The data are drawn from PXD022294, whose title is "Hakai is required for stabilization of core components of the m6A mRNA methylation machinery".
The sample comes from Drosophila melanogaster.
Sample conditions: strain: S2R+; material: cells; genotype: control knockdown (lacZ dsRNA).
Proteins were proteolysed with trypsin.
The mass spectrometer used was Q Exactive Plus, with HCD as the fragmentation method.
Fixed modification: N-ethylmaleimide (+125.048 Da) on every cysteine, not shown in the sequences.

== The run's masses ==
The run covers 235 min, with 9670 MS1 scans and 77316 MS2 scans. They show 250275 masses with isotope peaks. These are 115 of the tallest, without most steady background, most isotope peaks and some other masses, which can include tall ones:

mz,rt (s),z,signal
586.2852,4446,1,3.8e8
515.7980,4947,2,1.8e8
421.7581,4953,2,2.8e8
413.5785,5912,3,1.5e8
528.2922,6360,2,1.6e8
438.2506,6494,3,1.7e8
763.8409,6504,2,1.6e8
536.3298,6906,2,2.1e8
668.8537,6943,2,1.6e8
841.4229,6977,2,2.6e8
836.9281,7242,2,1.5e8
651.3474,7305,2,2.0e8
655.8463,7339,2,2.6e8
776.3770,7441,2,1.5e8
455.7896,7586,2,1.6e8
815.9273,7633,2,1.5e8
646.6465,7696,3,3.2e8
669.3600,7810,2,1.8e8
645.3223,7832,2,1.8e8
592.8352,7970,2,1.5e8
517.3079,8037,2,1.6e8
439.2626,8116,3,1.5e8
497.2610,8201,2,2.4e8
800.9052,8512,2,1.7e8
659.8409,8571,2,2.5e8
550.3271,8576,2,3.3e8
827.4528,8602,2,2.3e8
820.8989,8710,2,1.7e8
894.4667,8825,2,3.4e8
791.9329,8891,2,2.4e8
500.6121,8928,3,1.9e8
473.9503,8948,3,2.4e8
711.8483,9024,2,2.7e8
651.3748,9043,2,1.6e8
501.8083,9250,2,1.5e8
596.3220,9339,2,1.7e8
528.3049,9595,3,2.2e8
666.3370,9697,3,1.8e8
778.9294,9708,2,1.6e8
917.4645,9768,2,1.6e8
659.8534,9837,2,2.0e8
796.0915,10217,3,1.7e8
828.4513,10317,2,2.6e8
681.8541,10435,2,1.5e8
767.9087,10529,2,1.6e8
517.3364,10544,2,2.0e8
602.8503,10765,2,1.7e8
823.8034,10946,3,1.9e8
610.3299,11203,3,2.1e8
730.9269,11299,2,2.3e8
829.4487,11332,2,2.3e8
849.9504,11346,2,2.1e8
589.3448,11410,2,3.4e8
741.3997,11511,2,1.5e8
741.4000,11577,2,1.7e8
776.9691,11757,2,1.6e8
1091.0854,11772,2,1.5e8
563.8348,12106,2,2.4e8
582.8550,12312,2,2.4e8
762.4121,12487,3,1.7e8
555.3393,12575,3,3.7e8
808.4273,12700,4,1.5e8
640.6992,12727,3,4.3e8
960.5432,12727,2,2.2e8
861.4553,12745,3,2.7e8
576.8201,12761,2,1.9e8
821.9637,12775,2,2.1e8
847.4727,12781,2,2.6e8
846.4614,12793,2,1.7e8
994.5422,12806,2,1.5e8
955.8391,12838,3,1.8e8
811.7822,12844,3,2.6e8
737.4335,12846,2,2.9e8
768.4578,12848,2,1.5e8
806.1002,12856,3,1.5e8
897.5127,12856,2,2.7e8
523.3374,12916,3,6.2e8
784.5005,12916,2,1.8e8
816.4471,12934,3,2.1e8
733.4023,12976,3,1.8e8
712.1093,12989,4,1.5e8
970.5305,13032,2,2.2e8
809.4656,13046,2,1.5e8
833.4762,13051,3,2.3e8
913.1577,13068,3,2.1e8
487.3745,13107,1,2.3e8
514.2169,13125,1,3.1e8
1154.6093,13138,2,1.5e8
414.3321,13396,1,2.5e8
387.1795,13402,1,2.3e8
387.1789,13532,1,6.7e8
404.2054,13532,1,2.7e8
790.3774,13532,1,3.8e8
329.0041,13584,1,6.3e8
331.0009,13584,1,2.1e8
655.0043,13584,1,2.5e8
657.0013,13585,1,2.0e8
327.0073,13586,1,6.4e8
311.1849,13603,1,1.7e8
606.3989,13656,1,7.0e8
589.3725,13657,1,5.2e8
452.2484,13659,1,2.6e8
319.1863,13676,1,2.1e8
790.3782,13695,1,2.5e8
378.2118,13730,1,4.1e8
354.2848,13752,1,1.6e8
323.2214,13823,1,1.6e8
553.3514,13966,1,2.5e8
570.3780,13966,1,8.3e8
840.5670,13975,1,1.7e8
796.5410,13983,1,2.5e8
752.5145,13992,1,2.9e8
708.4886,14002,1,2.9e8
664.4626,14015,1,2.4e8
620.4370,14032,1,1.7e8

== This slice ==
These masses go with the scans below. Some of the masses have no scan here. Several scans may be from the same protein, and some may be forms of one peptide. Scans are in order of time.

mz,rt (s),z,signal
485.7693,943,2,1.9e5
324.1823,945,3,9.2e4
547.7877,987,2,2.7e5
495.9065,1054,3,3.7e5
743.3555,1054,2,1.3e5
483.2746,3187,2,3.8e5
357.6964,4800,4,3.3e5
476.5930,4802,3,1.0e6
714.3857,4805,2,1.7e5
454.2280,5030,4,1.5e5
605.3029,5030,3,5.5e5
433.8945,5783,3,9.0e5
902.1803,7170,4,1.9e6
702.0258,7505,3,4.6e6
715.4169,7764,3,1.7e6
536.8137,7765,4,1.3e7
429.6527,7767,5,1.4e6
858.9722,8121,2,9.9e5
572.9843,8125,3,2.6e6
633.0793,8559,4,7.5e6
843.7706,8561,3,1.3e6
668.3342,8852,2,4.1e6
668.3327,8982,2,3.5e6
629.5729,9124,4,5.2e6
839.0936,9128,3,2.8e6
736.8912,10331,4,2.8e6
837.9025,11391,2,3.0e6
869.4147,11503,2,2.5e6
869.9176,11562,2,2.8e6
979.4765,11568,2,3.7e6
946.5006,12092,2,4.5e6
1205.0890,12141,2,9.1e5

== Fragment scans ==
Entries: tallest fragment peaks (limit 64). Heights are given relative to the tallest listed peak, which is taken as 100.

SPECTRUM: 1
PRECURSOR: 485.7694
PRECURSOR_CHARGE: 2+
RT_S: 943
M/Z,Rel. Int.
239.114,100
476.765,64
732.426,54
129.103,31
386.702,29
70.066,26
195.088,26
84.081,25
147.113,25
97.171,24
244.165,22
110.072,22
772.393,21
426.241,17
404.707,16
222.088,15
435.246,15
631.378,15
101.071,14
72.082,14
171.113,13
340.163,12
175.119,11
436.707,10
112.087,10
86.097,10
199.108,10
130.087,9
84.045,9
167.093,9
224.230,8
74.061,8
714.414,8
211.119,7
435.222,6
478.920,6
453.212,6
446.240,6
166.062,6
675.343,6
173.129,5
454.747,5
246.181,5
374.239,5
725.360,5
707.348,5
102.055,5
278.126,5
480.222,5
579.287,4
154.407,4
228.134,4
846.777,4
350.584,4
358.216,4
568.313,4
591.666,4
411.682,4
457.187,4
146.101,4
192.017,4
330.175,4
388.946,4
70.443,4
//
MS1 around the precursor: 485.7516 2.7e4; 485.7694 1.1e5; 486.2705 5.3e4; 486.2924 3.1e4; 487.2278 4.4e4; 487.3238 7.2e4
Best candidate: THTSAVQVK (confidence 99%)
From: Trio (trio, Q7KY09)
Marked peaks: 147.113 = y(1) | 246.181 = y(2) | 374.239 = y(3) | 631.378 = y(6) | 732.426 = y(7) | 435.246 = y(8)²⁺ | 239.114 = b(2) | 340.163 = b(3) | 725.360 = b(7) | 129.103 = y(1)-H2O | 130.087 = y(1)-NH3 | 714.414 = y(7)-H2O | 426.241 = y(8)-H2O²⁺ | 480.222 = b(5)-H2O | 579.287 = b(6)-H2O | 707.348 = b(7)-H2O | 74.061 = a(1) | 211.119 = a(2) | 476.765 = parent-H2O²⁺ | 171.113 = internal-AV | 228.134 = internal-VQ | 72.082 = imm(V) | 84.045 = imm(Q-NH3) | 84.081 = imm(K-NH3) | 101.071 = imm(Q) | 110.072 = imm(H)

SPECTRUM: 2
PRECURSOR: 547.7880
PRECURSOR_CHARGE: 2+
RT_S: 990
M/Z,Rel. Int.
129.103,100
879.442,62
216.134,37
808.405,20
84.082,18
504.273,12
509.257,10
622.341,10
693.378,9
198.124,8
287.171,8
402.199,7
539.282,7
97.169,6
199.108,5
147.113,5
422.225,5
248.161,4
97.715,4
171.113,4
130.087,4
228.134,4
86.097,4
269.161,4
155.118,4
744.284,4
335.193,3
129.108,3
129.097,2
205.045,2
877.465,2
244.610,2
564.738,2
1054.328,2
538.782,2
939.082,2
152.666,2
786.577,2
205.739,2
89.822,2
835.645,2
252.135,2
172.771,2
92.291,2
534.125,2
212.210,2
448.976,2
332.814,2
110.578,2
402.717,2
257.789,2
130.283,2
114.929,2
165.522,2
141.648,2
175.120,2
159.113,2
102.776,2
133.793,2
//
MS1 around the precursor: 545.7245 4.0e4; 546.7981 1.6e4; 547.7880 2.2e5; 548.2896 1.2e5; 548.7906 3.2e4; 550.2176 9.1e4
Best candidate: SKADALSSSTK (confidence 99%)
From: Trio (trio, Q7KY09)
Marked peaks: 147.113 = y(1) | 248.161 = y(2) | 335.193 = y(3) | 422.225 = y(4) | 509.257 = y(5) | 622.341 = y(6) | 693.378 = y(7) | 808.405 = y(8) | 879.442 = y(9) | 504.273 = y(10)²⁺ | 216.134 = b(2) | 287.171 = b(3) | 402.199 = b(4) | 129.103 = y(1)-H2O | 130.087 = y(1)-NH3 | 198.124 = b(2)-H2O | 199.108 = b(2)-NH3 | 269.161 = b(3)-H2O | 538.782 = parent-H2O²⁺ | 84.082 = imm(K-NH3) | 86.097 = imm(L/I)

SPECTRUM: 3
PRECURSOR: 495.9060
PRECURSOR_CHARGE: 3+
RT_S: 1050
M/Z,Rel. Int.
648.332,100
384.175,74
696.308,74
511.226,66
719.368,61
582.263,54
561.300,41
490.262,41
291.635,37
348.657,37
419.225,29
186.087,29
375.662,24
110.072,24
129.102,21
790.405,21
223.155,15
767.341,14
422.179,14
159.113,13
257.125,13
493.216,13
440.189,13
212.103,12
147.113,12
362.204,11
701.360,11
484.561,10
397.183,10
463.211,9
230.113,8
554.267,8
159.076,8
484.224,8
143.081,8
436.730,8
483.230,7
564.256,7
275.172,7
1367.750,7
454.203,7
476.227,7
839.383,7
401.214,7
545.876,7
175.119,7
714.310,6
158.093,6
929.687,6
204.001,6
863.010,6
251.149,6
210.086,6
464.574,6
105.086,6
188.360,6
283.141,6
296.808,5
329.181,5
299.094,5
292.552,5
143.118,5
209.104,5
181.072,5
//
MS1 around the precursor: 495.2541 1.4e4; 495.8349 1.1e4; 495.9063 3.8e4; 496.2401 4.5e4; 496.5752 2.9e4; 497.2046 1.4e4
Best candidate: HGSGTAANAASAAGSQK (confidence 99%)
From: Trio (trio, Q7KY09)
Marked peaks: 147.113 = y(1) | 275.172 = y(2) | 362.204 = y(3) | 419.225 = y(4) | 490.262 = y(5) | 561.300 = y(6) | 648.332 = y(7) | 719.368 = y(8) | 790.405 = y(9) | 440.189 = b(5) | 511.226 = b(6) | 582.263 = b(7) | 291.635 = b(7)²⁺ | 696.308 = b(8) | 348.657 = b(8)²⁺ | 767.341 = b(9) | 384.175 = b(9)²⁺ | 463.211 = b(11)²⁺ | 129.102 = y(1)-H2O | 401.214 = y(4)-H2O | 701.360 = y(8)-H2O | 422.179 = b(5)-H2O | 493.216 = b(6)-H2O | 564.256 = b(7)-H2O | 375.662 = b(9)-NH3²⁺ | 454.203 = b(11)-H2O²⁺ | 483.230 = a(6) | 554.267 = a(7) | 143.081 = internal-AA | 158.093 = internal-AN-CO | 159.076 = internal-GT | 186.087 = internal-AN | 212.103 = internal-GTA-H2O | 230.113 = internal-GTA | 257.125 = internal-AAN | 110.072 = imm(H)

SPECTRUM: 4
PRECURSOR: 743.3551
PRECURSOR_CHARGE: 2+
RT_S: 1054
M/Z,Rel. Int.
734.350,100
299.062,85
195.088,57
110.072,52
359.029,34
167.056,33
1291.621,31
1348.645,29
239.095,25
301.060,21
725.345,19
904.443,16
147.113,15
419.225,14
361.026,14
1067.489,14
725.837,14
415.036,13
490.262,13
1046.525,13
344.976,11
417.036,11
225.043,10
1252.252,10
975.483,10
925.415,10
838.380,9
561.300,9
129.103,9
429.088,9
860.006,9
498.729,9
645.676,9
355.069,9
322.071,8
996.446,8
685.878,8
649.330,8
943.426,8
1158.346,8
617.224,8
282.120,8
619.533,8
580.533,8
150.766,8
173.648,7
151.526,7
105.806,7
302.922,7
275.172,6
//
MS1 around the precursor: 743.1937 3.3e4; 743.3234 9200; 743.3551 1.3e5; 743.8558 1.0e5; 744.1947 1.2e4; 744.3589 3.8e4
Same neutral mass as scan 3, in a different charge state and at about the same time. The peaks in common include scan 3's y(1), y(2), y(4), y(5) and y(6).
Best candidate: HGSGTAANAASAAGSQK (confidence 99%)
From: Trio (trio, Q7KY09)
Marked peaks: 147.113 = y(1) | 275.172 = y(2) | 419.225 = y(4) | 490.262 = y(5) | 561.300 = y(6) | 904.443 = y(10) | 975.483 = y(11) | 1046.525 = y(12) | 1291.621 = y(15) | 1348.645 = y(16) | 195.088 = b(2) | 282.120 = b(3) | 838.380 = b(10) | 925.415 = b(11) | 996.446 = b(12) | 498.729 = b(12)²⁺ | 1067.489 = b(13) | 129.103 = y(1)-H2O | 734.350 = parent-H2O²⁺ | 110.072 = imm(H)

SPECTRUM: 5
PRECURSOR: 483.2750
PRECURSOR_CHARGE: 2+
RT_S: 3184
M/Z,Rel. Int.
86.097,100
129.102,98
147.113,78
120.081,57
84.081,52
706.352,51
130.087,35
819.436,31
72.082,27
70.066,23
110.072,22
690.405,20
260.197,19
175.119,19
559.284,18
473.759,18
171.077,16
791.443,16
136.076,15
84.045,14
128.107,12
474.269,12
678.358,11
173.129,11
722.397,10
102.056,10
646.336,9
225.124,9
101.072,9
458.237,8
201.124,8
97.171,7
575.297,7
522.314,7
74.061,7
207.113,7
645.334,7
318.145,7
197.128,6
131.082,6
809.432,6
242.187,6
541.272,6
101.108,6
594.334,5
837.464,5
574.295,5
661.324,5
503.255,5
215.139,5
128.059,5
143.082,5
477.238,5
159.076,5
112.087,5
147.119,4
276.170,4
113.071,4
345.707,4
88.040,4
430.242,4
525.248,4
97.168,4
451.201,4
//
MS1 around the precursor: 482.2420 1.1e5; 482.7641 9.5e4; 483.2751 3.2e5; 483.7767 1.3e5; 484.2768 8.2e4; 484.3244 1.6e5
Best candidate: RTAETFLK (confidence 99%)
From: Trio (trio, Q7KY09)
Marked peaks: 147.113 = y(1) | 260.197 = y(2) | 458.237 = b(4) | 559.284 = b(5) | 706.352 = b(6) | 819.436 = b(7) | 129.102 = y(1)-H2O | 130.087 = y(1)-NH3 | 242.187 = y(2)-H2O | 541.272 = b(5)-H2O | 430.242 = a(4) | 678.358 = a(6) | 791.443 = a(7) | 474.269 = parent-H2O²⁺ | 74.061 = imm(T) | 84.045 = imm(E-H2O) | 84.081 = imm(K-NH3) | 86.097 = imm(L/I) | 101.108 = imm(K) | 102.056 = imm(E) | 112.087 = imm(R-NH3) | 120.081 = imm(F)

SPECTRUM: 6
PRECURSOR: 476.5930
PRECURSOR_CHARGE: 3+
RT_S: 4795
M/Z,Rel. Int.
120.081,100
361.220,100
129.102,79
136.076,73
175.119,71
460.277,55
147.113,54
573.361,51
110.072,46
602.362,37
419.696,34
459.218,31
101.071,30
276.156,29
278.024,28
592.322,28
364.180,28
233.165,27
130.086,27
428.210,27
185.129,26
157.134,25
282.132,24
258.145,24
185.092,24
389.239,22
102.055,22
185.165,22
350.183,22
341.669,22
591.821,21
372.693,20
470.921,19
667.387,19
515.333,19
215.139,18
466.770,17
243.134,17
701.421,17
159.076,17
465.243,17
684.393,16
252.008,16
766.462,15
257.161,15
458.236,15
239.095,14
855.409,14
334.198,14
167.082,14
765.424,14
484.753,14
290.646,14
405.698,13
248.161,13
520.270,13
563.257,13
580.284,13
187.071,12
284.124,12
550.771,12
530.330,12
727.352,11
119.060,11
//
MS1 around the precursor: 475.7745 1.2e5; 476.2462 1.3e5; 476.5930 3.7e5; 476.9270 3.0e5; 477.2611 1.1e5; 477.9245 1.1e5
Best candidate: KGHEQFQIAIEK (confidence 99%)
From: Trio (trio, Q7KY09)
Marked peaks: 147.113 = y(1) | 276.156 = y(2) | 389.239 = y(3) | 460.277 = y(4) | 573.361 = y(5) | 701.421 = y(6) | 580.284 = b(5) | 290.646 = b(5)²⁺ | 727.352 = b(6) | 364.180 = b(6)²⁺ | 855.409 = b(7) | 428.210 = b(7)²⁺ | 484.753 = b(8)²⁺ | 520.270 = b(9)²⁺ | 129.102 = y(1)-H2O | 130.086 = y(1)-NH3 | 258.145 = y(2)-H2O | 684.393 = y(6)-NH3 | 563.257 = b(5)-NH3 | 282.132 = b(5)-NH3²⁺ | 419.696 = b(7)-NH3²⁺ | 470.921 = parent-NH3³⁺ | 101.071 = imm(Q) | 102.055 = imm(E) | 110.072 = imm(H) | 120.081 = imm(F)

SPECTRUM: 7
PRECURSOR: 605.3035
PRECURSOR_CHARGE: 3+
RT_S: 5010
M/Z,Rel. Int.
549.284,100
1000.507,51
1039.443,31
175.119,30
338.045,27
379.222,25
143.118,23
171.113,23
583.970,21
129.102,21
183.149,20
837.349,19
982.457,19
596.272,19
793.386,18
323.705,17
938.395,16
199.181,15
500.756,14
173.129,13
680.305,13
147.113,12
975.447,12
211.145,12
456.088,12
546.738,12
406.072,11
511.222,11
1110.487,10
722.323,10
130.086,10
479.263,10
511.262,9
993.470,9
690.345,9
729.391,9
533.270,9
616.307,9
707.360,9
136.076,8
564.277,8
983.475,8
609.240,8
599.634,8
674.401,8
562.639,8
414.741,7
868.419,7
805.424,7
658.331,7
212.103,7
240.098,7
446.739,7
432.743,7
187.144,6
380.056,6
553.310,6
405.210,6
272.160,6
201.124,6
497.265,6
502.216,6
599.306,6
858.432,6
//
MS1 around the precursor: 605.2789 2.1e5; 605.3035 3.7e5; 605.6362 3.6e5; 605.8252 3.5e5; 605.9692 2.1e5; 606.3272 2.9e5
Best candidate: RKEFIM(ox)AELM(ox)QTER (confidence 99%)
From: Trio (trio, Q7KY09)
Marked peaks: 175.119 = y(1) | 405.210 = y(3) | 533.270 = y(4) | 680.305 = y(5) | 793.386 = y(6) | 993.470 = y(8) | 674.401 = b(5) | 446.739 = b(7)²⁺ | 511.262 = b(8)²⁺ | 616.307 = y(5)-CH4SO | 729.391 = y(6)-CH4SO | 858.432 = y(7)-CH4SO | 272.160 = b(4)-H2O²⁺ | 583.970 = parent-CH4SO³⁺ | 599.306 = parent-H2O³⁺ | 599.634 = parent-NH3³⁺
Probably mixed in: VATTDLCSM(ox)K/2 at m/z 605.28, with 147.113 = y(1) | 171.113 = b(2) | 609.240 = y(4) | 722.323 = y(5) | 837.349 = y(6) | 938.395 = y(7) | 1039.443 = y(8) | 1110.487 = y(9)

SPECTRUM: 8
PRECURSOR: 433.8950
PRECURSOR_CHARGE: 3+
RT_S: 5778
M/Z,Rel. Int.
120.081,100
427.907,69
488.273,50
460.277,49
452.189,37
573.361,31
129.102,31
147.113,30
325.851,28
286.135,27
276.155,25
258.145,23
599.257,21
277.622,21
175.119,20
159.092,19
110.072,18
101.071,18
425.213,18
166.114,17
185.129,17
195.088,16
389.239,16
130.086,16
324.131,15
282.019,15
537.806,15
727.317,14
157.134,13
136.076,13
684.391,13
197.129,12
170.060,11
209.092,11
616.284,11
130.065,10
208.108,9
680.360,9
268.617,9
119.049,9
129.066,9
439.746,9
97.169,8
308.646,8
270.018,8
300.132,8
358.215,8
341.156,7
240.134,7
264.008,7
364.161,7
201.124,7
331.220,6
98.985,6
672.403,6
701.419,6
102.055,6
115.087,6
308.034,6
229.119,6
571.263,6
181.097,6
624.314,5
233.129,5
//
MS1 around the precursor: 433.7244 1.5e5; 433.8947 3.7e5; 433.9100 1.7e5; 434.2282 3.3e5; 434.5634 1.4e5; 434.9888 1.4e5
Against scan 6, the neutral mass is about 128.09 Da lighter. Recurring here: scan 6's y(1), y(2), y(3), y(4), y(5) and y(6). Shifted by that mass, divided by the ion's charge: scan 6's b(5) to 452.189 (b(4) here), b(6) to 599.257 (b(5) here), b(6)²⁺ to 300.132 (b(5)²⁺ here), b(7) to 727.317 (b(6) here), b(7)²⁺ to 364.161 (b(6)²⁺ here).
Best candidate: GHEQFQIAIEK (confidence 99%)
From: Trio (trio, Q7KY09)
Marked peaks: 147.113 = y(1) | 276.155 = y(2) | 389.239 = y(3) | 460.277 = y(4) | 573.361 = y(5) | 701.419 = y(6) | 195.088 = b(2) | 324.131 = b(3) | 452.189 = b(4) | 599.257 = b(5) | 300.132 = b(5)²⁺ | 727.317 = b(6) | 364.161 = b(6)²⁺ | 129.102 = y(1)-H2O | 130.086 = y(1)-NH3 | 258.145 = y(2)-H2O | 684.391 = y(6)-NH3 | 571.263 = a(5) | 157.134 = internal-IA-CO | 185.129 = internal-IA | 101.071 = imm(Q) | 102.055 = imm(E) | 110.072 = imm(H) | 120.081 = imm(F)

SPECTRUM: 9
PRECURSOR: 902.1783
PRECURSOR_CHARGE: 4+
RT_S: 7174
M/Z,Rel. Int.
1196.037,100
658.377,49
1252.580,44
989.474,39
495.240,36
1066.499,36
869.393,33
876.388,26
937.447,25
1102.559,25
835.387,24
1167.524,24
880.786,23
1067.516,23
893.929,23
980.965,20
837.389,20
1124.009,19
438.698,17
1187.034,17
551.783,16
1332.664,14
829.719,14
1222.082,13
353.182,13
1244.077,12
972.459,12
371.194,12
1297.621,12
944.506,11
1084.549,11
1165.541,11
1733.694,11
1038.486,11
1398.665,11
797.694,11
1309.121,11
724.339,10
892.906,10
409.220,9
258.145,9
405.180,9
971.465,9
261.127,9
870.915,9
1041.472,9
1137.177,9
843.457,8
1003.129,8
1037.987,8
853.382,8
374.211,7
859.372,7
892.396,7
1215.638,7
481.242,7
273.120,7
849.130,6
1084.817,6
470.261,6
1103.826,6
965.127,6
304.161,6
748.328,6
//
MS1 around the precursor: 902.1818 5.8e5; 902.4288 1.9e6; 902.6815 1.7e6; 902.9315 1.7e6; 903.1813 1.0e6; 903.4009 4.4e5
Best candidate: SLGM(ox)SQQQLLLGSDGNSSISSSSGDRHSDPTLEAK (confidence 90%)
From: Trio (trio, Q7KY09)
Marked peaks: 658.377 = y(6) | 837.389 = y(16)²⁺ | 893.929 = y(17)²⁺ | 937.447 = y(18)²⁺ | 980.965 = y(19)²⁺ | 1037.987 = y(20)²⁺ | 1066.499 = y(21)²⁺ | 1124.009 = y(22)²⁺ | 1167.524 = y(23)²⁺ | 1196.037 = y(24)²⁺ | 797.694 = y(24)³⁺ | 1252.580 = y(25)²⁺ | 835.387 = y(25)³⁺ | 1309.121 = y(26)²⁺ | 258.145 = b(3) | 405.180 = b(4) | 748.328 = b(7) | 876.388 = b(8) | 989.474 = b(9) | 1102.559 = b(10) | 1215.638 = b(11) | 1187.034 = y(24)-H2O²⁺ | 1244.077 = y(25)-NH3²⁺ | 971.465 = b(9)-H2O | 1084.549 = b(10)-H2O | 1038.486 = y(20)²⁺ isotope

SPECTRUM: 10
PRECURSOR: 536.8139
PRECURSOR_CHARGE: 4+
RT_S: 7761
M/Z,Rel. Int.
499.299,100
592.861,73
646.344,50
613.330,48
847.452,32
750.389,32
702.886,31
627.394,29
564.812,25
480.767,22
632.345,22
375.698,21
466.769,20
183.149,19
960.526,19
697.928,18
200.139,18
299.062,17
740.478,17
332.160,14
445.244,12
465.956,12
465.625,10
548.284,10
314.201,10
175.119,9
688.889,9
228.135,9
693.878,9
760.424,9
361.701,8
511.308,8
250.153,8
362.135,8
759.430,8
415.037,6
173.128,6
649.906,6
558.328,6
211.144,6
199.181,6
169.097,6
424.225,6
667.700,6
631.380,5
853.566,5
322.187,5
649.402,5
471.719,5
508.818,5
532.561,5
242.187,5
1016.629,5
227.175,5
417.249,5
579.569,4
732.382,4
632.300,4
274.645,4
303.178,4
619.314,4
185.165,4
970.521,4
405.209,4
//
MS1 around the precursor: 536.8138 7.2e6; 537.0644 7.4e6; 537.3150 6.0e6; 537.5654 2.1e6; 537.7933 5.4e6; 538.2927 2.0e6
Best candidate: RLEVDHPLPAYLIKPVQR (confidence 99%)
From: Trio (trio, Q7KY09)
Marked peaks: 175.119 = y(1) | 303.178 = y(2) | 499.299 = y(4) | 250.153 = y(4)²⁺ | 627.394 = y(5) | 314.201 = y(5)²⁺ | 740.478 = y(6) | 853.566 = y(7) | 1016.629 = y(8) | 508.818 = y(8)²⁺ | 592.861 = y(10)²⁺ | 649.402 = y(11)²⁺ | 697.928 = y(12)²⁺ | 465.625 = y(12)³⁺ | 511.308 = y(13)³⁺ | 613.330 = b(5) | 750.389 = b(6) | 375.698 = b(6)²⁺ | 424.225 = b(7)²⁺ | 960.526 = b(8) | 480.767 = b(8)²⁺ | 564.812 = b(10)²⁺ | 646.344 = b(11)²⁺ | 702.886 = b(12)²⁺ | 759.430 = b(13)²⁺ | 732.382 = b(6)-H2O | 693.878 = b(12)-H2O²⁺ | 532.561 = parent-NH3⁴⁺ | 169.097 = internal-PA | 183.149 = internal-PL-CO | 199.181 = internal-LI-CO | 211.144 = internal-PL | 227.175 = internal-LI | 242.187 = internal-IK | 332.160 = internal-PAY | 445.244 = internal-LPAY | 558.328 = internal-PAYLI | 465.956 = y(12)³⁺ isotope | 649.906 = y(11)²⁺ isotope
Probably mixed in: NLSELLTER/2 at m/z 537.79, with 228.135 = b(2) | 405.209 = y(3) | 631.380 = y(5) | 760.424 = y(6) | 847.452 = y(7)

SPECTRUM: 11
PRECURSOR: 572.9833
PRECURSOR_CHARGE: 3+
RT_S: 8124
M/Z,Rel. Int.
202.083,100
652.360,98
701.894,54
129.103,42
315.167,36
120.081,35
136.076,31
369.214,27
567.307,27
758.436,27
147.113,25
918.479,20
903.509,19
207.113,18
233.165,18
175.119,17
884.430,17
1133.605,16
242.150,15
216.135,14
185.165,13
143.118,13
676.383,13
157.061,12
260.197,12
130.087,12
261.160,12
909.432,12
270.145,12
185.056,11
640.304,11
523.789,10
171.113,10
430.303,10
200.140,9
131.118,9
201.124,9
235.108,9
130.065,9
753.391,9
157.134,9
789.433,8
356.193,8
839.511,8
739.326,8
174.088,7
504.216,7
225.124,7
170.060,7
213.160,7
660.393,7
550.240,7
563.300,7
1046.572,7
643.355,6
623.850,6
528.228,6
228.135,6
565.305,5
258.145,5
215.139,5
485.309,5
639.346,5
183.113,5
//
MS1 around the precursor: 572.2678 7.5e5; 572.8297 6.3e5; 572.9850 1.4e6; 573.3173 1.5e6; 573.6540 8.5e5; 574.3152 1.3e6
Best candidate: SNLVGISKEETEGLLK (confidence 99%)
From: Trio (trio, Q7KY09)
Marked peaks: 147.113 = y(1) | 260.197 = y(2) | 430.303 = y(4) | 660.393 = y(6) | 789.433 = y(7) | 918.479 = y(8) | 1046.572 = y(9) | 523.789 = y(9)²⁺ | 1133.605 = y(10) | 567.307 = y(10)²⁺ | 623.850 = y(11)²⁺ | 652.360 = y(12)²⁺ | 701.894 = y(13)²⁺ | 758.436 = y(14)²⁺ | 202.083 = b(2) | 315.167 = b(3) | 129.103 = y(1)-H2O | 130.087 = y(1)-NH3 | 185.056 = b(2)-NH3 | 174.088 = a(2) | 143.118 = internal-GI-CO | 171.113 = internal-GI | 183.113 = internal-IS-H2O | 185.165 = internal-LV-CO | 200.140 = internal-NL-CO | 201.124 = internal-IS | 213.160 = internal-LV | 216.135 = internal-SK | 228.135 = internal-NL | 258.145 = internal-KE
Probably mixed in: LQNILM(ox)QLR/2 at m/z 572.83, with 175.119 = y(1) | 242.150 = b(2) | 356.193 = b(3) | 563.300 = y(4) | 676.383 = y(5) | 903.509 = y(7)

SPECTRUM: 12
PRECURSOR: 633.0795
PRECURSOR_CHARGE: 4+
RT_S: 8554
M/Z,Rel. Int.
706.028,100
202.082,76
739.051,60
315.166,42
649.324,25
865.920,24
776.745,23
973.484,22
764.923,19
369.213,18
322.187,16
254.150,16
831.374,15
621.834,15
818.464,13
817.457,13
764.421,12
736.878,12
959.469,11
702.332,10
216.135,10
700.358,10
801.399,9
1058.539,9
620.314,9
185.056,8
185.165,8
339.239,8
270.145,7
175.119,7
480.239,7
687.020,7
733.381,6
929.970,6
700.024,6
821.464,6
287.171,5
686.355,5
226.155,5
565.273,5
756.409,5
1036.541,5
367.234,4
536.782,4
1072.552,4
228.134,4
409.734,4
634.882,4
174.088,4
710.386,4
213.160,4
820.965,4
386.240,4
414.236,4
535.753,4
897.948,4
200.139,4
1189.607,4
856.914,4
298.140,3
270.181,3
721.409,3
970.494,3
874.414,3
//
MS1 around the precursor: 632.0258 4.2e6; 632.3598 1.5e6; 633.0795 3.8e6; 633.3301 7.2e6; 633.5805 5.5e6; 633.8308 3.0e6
Relative to scan 11, the neutral mass is about 812.36 Da heavier. Recurring here: that scan's b(2) and b(3). Moved by the same mass, divided by the ion's charge: that scan's y(1) to 959.469 (y(7) here), y(2) to 1072.552 (y(8) here), y(9)²⁺ to 929.970 (y(15)²⁺ here), y(10)²⁺ to 973.484 (y(16)²⁺ here), y(12)²⁺ to 1058.539 (y(18)²⁺ here).
Best candidate: SNLVGISKEETEGLLKEHNEFR (confidence 99%)
From: Trio (trio, Q7KY09)
Marked peaks: 175.119 = y(1) | 322.187 = y(2) | 565.273 = y(4) | 702.332 = y(5) | 831.374 = y(6) | 959.469 = y(7) | 480.239 = y(7)²⁺ | 1072.552 = y(8) | 536.782 = y(8)²⁺ | 621.834 = y(10)²⁺ | 686.355 = y(11)²⁺ | 736.878 = y(12)²⁺ | 801.399 = y(13)²⁺ | 865.920 = y(14)²⁺ | 929.970 = y(15)²⁺ | 620.314 = y(15)³⁺ | 973.484 = y(16)²⁺ | 649.324 = y(16)³⁺ | 687.020 = y(17)³⁺ | 1058.539 = y(18)²⁺ | 706.028 = y(18)³⁺ | 739.051 = y(19)³⁺ | 776.745 = y(20)³⁺ | 202.082 = b(2) | 315.166 = b(3) | 414.236 = b(4) | 856.914 = y(14)-H2O²⁺ | 185.056 = b(2)-NH3 | 298.140 = b(3)-NH3 | 174.088 = a(2) | 287.171 = a(3) | 386.240 = a(4) | 185.165 = internal-LV-CO | 200.139 = internal-NL-CO | 213.160 = internal-LV | 216.135 = internal-SK | 228.134 = internal-NL | 270.181 = internal-LVG

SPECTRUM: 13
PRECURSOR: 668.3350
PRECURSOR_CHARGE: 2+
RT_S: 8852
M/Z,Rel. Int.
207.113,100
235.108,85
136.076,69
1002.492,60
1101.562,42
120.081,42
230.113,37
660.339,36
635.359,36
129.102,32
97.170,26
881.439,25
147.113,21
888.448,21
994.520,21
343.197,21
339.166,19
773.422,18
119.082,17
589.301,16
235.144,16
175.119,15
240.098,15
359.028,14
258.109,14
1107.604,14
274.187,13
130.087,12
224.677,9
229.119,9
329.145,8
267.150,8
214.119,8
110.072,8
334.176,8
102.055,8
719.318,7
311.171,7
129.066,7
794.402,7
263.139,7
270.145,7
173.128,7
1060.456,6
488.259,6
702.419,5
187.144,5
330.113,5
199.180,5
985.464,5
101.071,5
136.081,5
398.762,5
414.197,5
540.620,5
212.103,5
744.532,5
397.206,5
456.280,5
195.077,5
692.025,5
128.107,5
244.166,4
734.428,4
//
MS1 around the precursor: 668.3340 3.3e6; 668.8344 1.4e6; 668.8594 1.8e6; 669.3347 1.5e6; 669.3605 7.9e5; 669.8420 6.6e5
Best candidate: AYVNDLATCIK (confidence 99%)
From: Trio (trio, Q7KY09)
Marked peaks: 147.113 = y(1) | 488.259 = y(3) | 589.301 = y(4) | 660.339 = y(5) | 773.422 = y(6) | 888.448 = y(7) | 1002.492 = y(8) | 1101.562 = y(9) | 235.108 = b(2) | 334.176 = b(3) | 129.102 = y(1)-H2O | 130.087 = y(1)-NH3 | 985.464 = y(8)-NH3 | 207.113 = a(2) | 214.119 = internal-VN | 229.119 = internal-DL | 235.144 = internal-YV-CO | 263.139 = internal-YV | 329.145 = internal-VND | 330.113 = internal-TC | 414.197 = internal-NDLA | 136.076 = imm(Y)

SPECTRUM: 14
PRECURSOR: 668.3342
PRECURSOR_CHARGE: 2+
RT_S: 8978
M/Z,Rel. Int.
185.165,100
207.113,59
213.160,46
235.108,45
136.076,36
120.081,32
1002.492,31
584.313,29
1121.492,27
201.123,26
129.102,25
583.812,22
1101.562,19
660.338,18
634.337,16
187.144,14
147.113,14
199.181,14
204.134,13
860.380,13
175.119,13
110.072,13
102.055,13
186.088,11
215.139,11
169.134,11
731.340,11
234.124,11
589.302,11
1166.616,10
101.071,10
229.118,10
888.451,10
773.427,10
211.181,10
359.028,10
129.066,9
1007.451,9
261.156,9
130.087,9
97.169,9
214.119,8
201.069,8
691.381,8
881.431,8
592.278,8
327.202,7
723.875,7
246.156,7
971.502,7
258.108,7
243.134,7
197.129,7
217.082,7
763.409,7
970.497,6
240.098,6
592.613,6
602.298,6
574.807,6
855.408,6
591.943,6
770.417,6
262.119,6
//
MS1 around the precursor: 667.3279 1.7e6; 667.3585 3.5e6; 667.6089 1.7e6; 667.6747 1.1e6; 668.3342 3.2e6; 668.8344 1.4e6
The same precursor as scan 13, but 2 min later. Recurring here: scan 13's b(2), y(1), y(4), y(5), y(6), y(7), y(8) and y(9).
Best candidate: AYVNDLATCIK (confidence 99%)
From: Trio (trio, Q7KY09)
Marked peaks: 147.113 = y(1) | 589.302 = y(4) | 660.338 = y(5) | 773.427 = y(6) | 888.451 = y(7) | 1002.492 = y(8) | 1101.562 = y(9) | 235.108 = b(2) | 129.102 = y(1)-H2O | 130.087 = y(1)-NH3 | 207.113 = a(2) | 136.076 = imm(Y)

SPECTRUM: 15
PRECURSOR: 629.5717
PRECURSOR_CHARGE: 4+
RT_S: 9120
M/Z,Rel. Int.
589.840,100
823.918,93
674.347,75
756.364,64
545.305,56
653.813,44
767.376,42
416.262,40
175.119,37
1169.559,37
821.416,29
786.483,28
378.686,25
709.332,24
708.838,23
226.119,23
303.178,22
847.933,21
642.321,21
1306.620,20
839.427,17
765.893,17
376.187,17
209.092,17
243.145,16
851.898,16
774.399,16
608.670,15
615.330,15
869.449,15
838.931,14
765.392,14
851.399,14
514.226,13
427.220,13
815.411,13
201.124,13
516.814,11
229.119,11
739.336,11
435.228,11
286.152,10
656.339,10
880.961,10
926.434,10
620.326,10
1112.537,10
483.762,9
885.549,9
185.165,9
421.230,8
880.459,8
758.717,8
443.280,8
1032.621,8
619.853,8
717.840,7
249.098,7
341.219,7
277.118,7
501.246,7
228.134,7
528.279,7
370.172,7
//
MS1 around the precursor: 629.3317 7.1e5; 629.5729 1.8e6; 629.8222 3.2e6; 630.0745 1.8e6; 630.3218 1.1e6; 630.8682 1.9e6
Best candidate: NKPTSNNLLVQHGGSFFEELQR (confidence 99%)
From: Trio (trio, Q7KY09)
Marked peaks: 175.119 = y(1) | 303.178 = y(2) | 416.262 = y(3) | 545.305 = y(4) | 674.347 = y(5) | 821.416 = y(6) | 1112.537 = y(9) | 1169.559 = y(10) | 1306.620 = y(11) | 653.813 = y(11)²⁺ | 717.840 = y(12)²⁺ | 767.376 = y(13)²⁺ | 823.918 = y(14)²⁺ | 880.459 = y(15)²⁺ | 243.145 = b(2) | 528.279 = b(5) | 642.321 = b(6) | 756.364 = b(7) | 378.686 = b(7)²⁺ | 869.449 = b(8) | 435.228 = b(8)²⁺ | 774.399 = b(15)²⁺ | 847.933 = b(16)²⁺ | 286.152 = y(2)-NH3 | 656.339 = y(5)-H2O | 708.838 = y(12)-H2O²⁺ | 709.332 = y(12)-NH3²⁺ | 815.411 = y(14)-NH3²⁺ | 226.119 = b(2)-NH3 | 739.336 = b(7)-NH3 | 370.172 = b(7)-NH3²⁺ | 765.392 = b(15)-H2O²⁺ | 765.893 = b(15)-NH3²⁺ | 838.931 = b(16)-H2O²⁺ | 839.427 = b(16)-NH3²⁺ | 228.134 = internal-NL | 277.118 = internal-FE | 341.219 = internal-NLL | 514.226 = internal-PTSNN | 880.961 = y(15)²⁺ isotope

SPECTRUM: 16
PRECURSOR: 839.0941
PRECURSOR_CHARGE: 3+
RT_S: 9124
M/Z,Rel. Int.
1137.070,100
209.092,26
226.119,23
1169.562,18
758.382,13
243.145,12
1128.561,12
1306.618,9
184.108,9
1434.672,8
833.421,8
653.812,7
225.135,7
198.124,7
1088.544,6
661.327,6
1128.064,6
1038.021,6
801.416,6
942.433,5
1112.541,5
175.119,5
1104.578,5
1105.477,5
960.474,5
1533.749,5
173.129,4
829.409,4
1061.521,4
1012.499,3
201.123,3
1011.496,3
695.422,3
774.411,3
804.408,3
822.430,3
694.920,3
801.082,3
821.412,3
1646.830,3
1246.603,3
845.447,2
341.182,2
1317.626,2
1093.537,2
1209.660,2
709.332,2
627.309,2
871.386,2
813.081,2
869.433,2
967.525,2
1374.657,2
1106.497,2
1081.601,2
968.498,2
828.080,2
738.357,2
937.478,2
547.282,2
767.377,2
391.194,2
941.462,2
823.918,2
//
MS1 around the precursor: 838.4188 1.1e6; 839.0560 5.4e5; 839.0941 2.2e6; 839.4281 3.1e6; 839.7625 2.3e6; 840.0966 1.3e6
Same neutral mass as scan 15, in a different charge state and at about the same time. Shared peaks include that scan's y(1), y(6), y(9), y(10), y(11), y(11)²⁺, y(13)²⁺ and y(14)²⁺.
Best candidate: NKPTSNNLLVQHGGSFFEELQR (confidence 99%)
From: Trio (trio, Q7KY09)
Marked peaks: 175.119 = y(1) | 821.412 = y(6) | 1112.541 = y(9) | 1169.562 = y(10) | 1306.618 = y(11) | 653.812 = y(11)²⁺ | 1434.672 = y(12) | 1533.749 = y(13) | 767.377 = y(13)²⁺ | 1646.830 = y(14) | 823.918 = y(14)²⁺ | 937.478 = y(16)²⁺ | 1038.021 = y(18)²⁺ | 1088.544 = y(19)²⁺ | 1137.070 = y(20)²⁺ | 758.382 = y(20)³⁺ | 801.082 = y(21)³⁺ | 243.145 = b(2) | 1081.601 = b(10) | 1209.660 = b(11) | 709.332 = y(12)-NH3²⁺ | 1128.064 = y(20)-H2O²⁺ | 1128.561 = y(20)-NH3²⁺ | 225.135 = b(2)-H2O | 226.119 = b(2)-NH3 | 738.357 = b(7)-H2O | 833.421 = parent-NH3³⁺ | 627.309 = internal-PTSNNL | 801.416 = y(21)³⁺ isotope

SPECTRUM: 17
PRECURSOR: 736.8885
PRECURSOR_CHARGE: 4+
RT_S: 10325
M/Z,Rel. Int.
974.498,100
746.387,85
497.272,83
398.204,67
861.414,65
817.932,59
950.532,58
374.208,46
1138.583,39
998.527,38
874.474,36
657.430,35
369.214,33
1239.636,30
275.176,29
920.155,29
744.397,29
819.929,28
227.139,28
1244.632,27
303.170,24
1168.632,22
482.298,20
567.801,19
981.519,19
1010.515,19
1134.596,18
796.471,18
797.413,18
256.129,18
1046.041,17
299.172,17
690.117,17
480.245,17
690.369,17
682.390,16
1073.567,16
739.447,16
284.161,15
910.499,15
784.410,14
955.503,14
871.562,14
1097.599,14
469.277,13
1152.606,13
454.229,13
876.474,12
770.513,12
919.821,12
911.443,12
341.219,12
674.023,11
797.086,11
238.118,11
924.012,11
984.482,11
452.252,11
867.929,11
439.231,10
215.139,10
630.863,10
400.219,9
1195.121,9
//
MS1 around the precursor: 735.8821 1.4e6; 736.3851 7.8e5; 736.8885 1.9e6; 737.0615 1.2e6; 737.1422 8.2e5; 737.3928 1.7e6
Best candidate: SVPSALIGQEDVIFGNIKEIHHFHQK with an M+1 precursor (confidence 65%); else another sequence or form (confidence 35%)
From: Trio (trio, Q7KY09), if the peptide is right
Marked peaks: 744.397 = y(12)²⁺ | 817.932 = y(13)²⁺ | 874.474 = y(14)²⁺ | 924.012 = y(15)²⁺ | 981.519 = y(16)²⁺ | 1046.041 = y(17)²⁺ | 1138.583 = y(19)²⁺ | 1195.121 = y(20)²⁺ | 797.086 = y(20)³⁺ | 919.821 = y(24)³⁺ | 690.117 = y(24)⁴⁺ | 284.161 = b(3) | 690.369 = y(24)⁴⁺ isotope | 797.413 = y(20)³⁺ isotope | 920.155 = y(24)³⁺ isotope

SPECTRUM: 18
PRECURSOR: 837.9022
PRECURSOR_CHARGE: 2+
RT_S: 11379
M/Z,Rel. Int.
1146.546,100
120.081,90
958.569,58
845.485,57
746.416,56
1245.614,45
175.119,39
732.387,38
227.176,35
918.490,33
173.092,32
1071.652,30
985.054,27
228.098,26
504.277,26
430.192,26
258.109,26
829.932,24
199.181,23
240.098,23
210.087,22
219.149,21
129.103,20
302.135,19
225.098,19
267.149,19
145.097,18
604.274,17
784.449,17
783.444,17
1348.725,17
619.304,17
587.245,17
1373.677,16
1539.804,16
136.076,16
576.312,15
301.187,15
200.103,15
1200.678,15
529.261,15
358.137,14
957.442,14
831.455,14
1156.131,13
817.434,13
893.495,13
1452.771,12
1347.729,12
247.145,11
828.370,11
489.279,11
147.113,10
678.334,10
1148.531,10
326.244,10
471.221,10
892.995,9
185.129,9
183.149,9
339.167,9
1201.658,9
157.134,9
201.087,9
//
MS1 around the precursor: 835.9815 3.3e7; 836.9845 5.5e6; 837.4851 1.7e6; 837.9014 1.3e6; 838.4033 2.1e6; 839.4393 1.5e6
Best candidate: TAEQVCSVLDSLER (confidence 99%)
From: Trio (trio, Q7KY09)
Marked peaks: 175.119 = y(1) | 504.277 = y(4) | 619.304 = y(5) | 732.387 = y(6) | 831.455 = y(7) | 918.490 = y(8) | 1146.546 = y(9) | 1245.614 = y(10) | 1373.677 = y(11) | 173.092 = b(2) | 302.135 = b(3) | 430.192 = b(4) | 529.261 = b(5) | 678.334 = y(11)-H2O²⁺ | 145.097 = a(2)

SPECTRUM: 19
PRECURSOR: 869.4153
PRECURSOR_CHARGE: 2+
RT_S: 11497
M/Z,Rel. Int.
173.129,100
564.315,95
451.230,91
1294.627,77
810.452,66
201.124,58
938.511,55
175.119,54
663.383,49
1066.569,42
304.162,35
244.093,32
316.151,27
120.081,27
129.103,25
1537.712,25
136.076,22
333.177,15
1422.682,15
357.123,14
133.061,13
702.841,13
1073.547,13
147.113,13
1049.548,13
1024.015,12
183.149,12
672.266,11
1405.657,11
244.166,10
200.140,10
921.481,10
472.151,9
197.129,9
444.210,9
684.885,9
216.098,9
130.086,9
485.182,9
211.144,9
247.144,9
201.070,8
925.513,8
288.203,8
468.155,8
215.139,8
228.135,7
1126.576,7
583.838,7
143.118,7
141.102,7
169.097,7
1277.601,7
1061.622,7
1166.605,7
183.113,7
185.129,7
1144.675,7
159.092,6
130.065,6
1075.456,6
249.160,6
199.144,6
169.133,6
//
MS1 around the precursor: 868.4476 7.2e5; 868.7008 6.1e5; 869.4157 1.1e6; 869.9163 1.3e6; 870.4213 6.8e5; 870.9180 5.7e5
Best candidate: SLDQCQQFVLFER (confidence 99%)
From: Trio (trio, Q7KY09)
Marked peaks: 175.119 = y(1) | 304.162 = y(2) | 451.230 = y(3) | 564.315 = y(4) | 663.383 = y(5) | 810.452 = y(6) | 938.511 = y(7) | 1066.569 = y(8) | 1294.627 = y(9) | 1422.682 = y(10) | 1537.712 = y(11) | 201.124 = b(2) | 316.151 = b(3) | 444.210 = b(4) | 672.266 = b(5) | 1075.456 = b(8) | 921.481 = y(7)-NH3 | 1049.548 = y(8)-NH3 | 1277.601 = y(9)-NH3 | 1405.657 = y(10)-NH3 | 702.841 = y(10)-H2O²⁺ | 183.113 = b(2)-H2O | 173.129 = a(2) | 216.098 = internal-DQ-CO | 244.093 = internal-DQ | 247.144 = internal-FV | 357.123 = internal-QC | 472.151 = internal-DQC | 485.182 = internal-QCQ | 120.081 = imm(F)

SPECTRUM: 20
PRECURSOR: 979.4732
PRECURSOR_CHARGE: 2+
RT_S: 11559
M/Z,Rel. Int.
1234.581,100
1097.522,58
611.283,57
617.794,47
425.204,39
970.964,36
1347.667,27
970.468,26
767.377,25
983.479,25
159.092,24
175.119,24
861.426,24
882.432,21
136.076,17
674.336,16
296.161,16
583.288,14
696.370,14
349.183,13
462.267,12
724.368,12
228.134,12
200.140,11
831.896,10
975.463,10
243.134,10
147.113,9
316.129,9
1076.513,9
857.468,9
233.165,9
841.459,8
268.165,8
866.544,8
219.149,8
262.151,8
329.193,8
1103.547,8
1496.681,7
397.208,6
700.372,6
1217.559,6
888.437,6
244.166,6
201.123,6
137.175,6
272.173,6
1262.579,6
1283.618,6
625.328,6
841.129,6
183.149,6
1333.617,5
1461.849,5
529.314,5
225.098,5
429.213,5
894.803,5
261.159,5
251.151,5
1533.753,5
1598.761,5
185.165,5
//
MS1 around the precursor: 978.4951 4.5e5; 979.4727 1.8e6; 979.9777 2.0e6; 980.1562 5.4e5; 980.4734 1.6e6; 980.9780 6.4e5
Best candidate: (pyro)-QAIEWIHNTGEAYLSSR (confidence 99%)
From: Trio (trio, Q7KY09)
Marked peaks: 175.119 = y(1) | 262.151 = y(2) | 349.183 = y(3) | 462.267 = y(4) | 625.328 = y(5) | 696.370 = y(6) | 882.432 = y(8) | 983.479 = y(9) | 1097.522 = y(10) | 1234.581 = y(11) | 617.794 = y(11)²⁺ | 1347.667 = y(12) | 674.336 = y(12)²⁺ | 1533.753 = y(13) | 767.377 = y(13)²⁺ | 831.896 = y(14)²⁺ | 888.437 = y(15)²⁺ | 296.161 = b(3) | 425.204 = b(4) | 611.283 = b(5) | 724.368 = b(6) | 861.426 = b(7) | 975.463 = b(8) | 1076.513 = b(9) | 1262.579 = b(11) | 1333.617 = b(12) | 1496.681 = b(13) | 1217.559 = y(11)-NH3 | 268.165 = a(3) | 397.208 = a(4) | 583.288 = a(5) | 970.468 = parent-H2O²⁺ | 970.964 = parent-NH3²⁺ | 201.123 = internal-LS | 243.134 = internal-IE | 251.151 = internal-IH | 316.129 = internal-EW | 429.213 = internal-IEW | 136.076 = imm(Y) | 159.092 = imm(W)

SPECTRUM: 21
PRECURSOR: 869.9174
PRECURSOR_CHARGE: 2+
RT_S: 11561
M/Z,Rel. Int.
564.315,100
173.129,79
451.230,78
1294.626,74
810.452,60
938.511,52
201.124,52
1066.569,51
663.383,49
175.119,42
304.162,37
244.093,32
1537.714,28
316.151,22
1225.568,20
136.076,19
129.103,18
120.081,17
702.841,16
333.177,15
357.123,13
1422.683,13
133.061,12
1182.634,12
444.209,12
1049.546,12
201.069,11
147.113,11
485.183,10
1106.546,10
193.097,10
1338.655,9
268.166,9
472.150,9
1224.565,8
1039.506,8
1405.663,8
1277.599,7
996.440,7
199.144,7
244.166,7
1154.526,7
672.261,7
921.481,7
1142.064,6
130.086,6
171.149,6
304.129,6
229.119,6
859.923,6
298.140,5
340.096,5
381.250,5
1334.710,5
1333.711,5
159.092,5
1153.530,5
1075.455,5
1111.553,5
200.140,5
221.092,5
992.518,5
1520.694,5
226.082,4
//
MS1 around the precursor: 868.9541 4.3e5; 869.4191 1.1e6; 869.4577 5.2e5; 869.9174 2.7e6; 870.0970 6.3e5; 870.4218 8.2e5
Best candidate: SLDQCQQFVLFER with an M+1 precursor (confidence 99%)
From: Trio (trio, Q7KY09)
Marked peaks: 175.119 = y(1) | 304.162 = y(2) | 451.230 = y(3) | 564.315 = y(4) | 663.383 = y(5) | 810.452 = y(6) | 938.511 = y(7) | 1066.569 = y(8) | 1294.626 = y(9) | 1422.683 = y(10) | 1537.714 = y(11) | 201.124 = b(2) | 316.151 = b(3) | 444.209 = b(4) | 672.261 = b(5) | 1075.455 = b(8) | 921.481 = y(7)-NH3 | 1049.546 = y(8)-NH3 | 1277.599 = y(9)-NH3 | 1405.663 = y(10)-NH3 | 702.841 = y(10)-H2O²⁺ | 1520.694 = y(11)-NH3 | 298.140 = b(3)-H2O | 173.129 = a(2) | 229.119 = internal-LD | 244.093 = internal-DQ | 357.123 = internal-QC | 472.150 = internal-DQC | 485.183 = internal-QCQ | 120.081 = imm(F)

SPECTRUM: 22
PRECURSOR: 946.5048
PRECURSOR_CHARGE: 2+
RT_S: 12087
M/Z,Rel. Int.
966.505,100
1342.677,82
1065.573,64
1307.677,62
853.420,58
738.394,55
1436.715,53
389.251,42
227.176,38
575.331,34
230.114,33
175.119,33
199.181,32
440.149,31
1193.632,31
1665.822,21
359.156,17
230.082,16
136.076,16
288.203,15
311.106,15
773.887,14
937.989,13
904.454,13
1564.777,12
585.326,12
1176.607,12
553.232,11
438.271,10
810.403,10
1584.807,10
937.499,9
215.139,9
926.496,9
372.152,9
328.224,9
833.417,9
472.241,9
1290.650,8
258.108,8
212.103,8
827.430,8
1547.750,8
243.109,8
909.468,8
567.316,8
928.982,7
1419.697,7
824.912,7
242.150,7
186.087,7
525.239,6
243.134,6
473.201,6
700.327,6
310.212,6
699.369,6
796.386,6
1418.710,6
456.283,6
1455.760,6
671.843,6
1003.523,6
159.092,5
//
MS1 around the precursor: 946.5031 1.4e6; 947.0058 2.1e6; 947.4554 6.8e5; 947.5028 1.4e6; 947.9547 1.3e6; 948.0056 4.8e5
Best candidate: LLTQENQVLDYWTLR (confidence 90%)
From: Trio (trio, Q7KY09)
Marked peaks: 175.119 = y(1) | 288.203 = y(2) | 389.251 = y(3) | 575.331 = y(4) | 738.394 = y(5) | 853.420 = y(6) | 966.505 = y(7) | 1065.573 = y(8) | 1193.632 = y(9) | 1307.677 = y(10) | 1436.715 = y(11) | 1564.777 = y(12) | 1665.822 = y(13) | 833.417 = y(13)²⁺ | 227.176 = b(2) | 328.224 = b(3) | 456.283 = b(4) | 585.326 = b(5) | 699.369 = b(6) | 827.430 = b(7) | 926.496 = b(8) | 1176.607 = y(9)-NH3 | 1290.650 = y(10)-NH3 | 1418.710 = y(11)-H2O | 1419.697 = y(11)-NH3 | 1547.750 = y(12)-NH3 | 773.887 = y(12)-H2O²⁺ | 310.212 = b(3)-H2O | 438.271 = b(4)-H2O | 567.316 = b(5)-H2O | 810.403 = b(7)-NH3 | 909.468 = b(8)-NH3 | 199.181 = a(2) | 937.499 = parent-H2O²⁺ | 937.989 = parent-NH3²⁺ | 212.103 = internal-TQ-H2O | 215.139 = internal-LT | 230.114 = internal-TQ | 243.109 = internal-NQ | 258.108 = internal-QE | 359.156 = internal-TQE | 372.152 = internal-QEN | 472.241 = internal-LTQE | 473.201 = internal-TQEN | 136.076 = imm(Y) | 159.092 = imm(W)

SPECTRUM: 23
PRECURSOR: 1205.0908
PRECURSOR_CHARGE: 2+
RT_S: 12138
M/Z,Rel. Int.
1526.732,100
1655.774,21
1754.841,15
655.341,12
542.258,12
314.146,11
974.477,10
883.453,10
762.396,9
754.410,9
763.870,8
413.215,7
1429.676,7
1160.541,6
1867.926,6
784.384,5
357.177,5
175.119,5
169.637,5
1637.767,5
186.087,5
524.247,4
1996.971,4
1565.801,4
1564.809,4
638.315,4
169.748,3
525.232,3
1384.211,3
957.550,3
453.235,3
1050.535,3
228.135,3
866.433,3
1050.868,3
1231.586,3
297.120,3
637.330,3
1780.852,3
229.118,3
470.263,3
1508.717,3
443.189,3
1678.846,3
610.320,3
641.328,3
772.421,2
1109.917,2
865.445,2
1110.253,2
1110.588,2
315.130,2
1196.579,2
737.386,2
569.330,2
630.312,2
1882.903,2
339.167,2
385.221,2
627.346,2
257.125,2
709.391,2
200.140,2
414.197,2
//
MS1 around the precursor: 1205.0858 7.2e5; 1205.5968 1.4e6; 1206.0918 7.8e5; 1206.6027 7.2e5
Best candidate: GQQVEIVEPPTAGEPDFCLVR (confidence 99%)
From: Trio (trio, Q7KY09)
Marked peaks: 175.119 = y(1) | 762.396 = y(5) | 974.477 = y(7) | 1160.541 = y(9) | 1231.586 = y(10) | 1429.676 = y(12) | 1526.732 = y(13) | 763.870 = y(13)²⁺ | 1655.774 = y(14) | 1754.841 = y(15) | 1867.926 = y(16) | 1996.971 = y(17) | 186.087 = b(2) | 314.146 = b(3) | 413.215 = b(4) | 542.258 = b(5) | 655.341 = b(6) | 754.410 = b(7) | 883.453 = b(8) | 1508.717 = y(13)-H2O | 1637.767 = y(14)-H2O | 297.120 = b(3)-NH3 | 524.247 = b(5)-H2O | 525.232 = b(5)-NH3 | 637.330 = b(6)-H2O | 638.315 = b(6)-NH3 | 737.386 = b(7)-NH3 | 865.445 = b(8)-H2O | 866.433 = b(8)-NH3 | 385.221 = a(4) | 627.346 = a(6) | 1196.579 = parent-NH3²⁺ | 200.140 = internal-QV-CO | 228.135 = internal-QV | 229.118 = internal-VE | 257.125 = internal-QQ | 339.167 = internal-QVE-H2O | 357.177 = internal-QVE | 470.263 = internal-QVEI

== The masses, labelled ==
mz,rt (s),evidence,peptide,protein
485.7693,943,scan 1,THTSAVQVK,trio
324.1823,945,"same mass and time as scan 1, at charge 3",THTSAVQVK,trio
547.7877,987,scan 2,SKADALSSSTK,trio
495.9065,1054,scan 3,HGSGTAANAASAAGSQK,trio
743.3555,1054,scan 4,HGSGTAANAASAAGSQK,trio
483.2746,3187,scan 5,RTAETFLK,trio
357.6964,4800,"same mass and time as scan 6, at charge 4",KGHEQFQIAIEK,trio
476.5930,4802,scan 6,KGHEQFQIAIEK,trio
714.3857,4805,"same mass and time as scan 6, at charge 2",KGHEQFQIAIEK,trio
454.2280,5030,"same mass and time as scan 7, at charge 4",RKEFIM(ox)AELM(ox)QTER,trio
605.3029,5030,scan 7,RKEFIM(ox)AELM(ox)QTER,trio
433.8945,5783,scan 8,GHEQFQIAIEK,trio
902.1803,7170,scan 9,SLGM(ox)SQQQLLLGSDGNSSISSSSGDRHSDPTLEAK,trio
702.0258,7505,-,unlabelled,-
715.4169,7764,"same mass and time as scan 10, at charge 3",RLEVDHPLPAYLIKPVQR,trio
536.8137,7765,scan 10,RLEVDHPLPAYLIKPVQR,trio
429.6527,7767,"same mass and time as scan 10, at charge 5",RLEVDHPLPAYLIKPVQR,trio
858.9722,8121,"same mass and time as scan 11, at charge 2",SNLVGISKEETEGLLK,trio
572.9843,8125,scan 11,SNLVGISKEETEGLLK,trio
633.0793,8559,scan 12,SNLVGISKEETEGLLKEHNEFR,trio
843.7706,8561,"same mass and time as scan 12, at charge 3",SNLVGISKEETEGLLKEHNEFR,trio
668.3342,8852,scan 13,AYVNDLATCIK,trio
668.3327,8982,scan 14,AYVNDLATCIK,trio
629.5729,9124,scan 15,NKPTSNNLLVQHGGSFFEELQR,trio
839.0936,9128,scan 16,NKPTSNNLLVQHGGSFFEELQR,trio
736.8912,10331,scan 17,SVPSALIGQEDVIFGNIKEIHHFHQK with an M+1 precursor (uncertain),"trio, if the peptide is right"
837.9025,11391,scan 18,TAEQVCSVLDSLER,trio
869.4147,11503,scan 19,SLDQCQQFVLFER,trio
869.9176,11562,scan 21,SLDQCQQFVLFER with an M+1 precursor,trio
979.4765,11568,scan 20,(pyro)-QAIEWIHNTGEAYLSSR,trio
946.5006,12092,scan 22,LLTQENQVLDYWTLR,trio
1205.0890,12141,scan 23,GQQVEIVEPPTAGEPDFCLVR,trio

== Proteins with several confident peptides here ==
- Scans 1, 2, 3, 4, 5, 6, 7, 8, 9, 10, 11, 12, 13, 14, 15, 16, 18, 19, 20, 21, 22 and 23: 18 peptides of Trio (trio, Q7KY09). These scans cover residues 937-957, 1008-1021, 1065-1072, 1098-1112, 1115-1127, 1131-1169, 1228-1262, 1283-1307, 1379-1418, 1665-1685, 1714-1730 and 1740-1750 of its 2263 residues. Scan 17 may belong here too.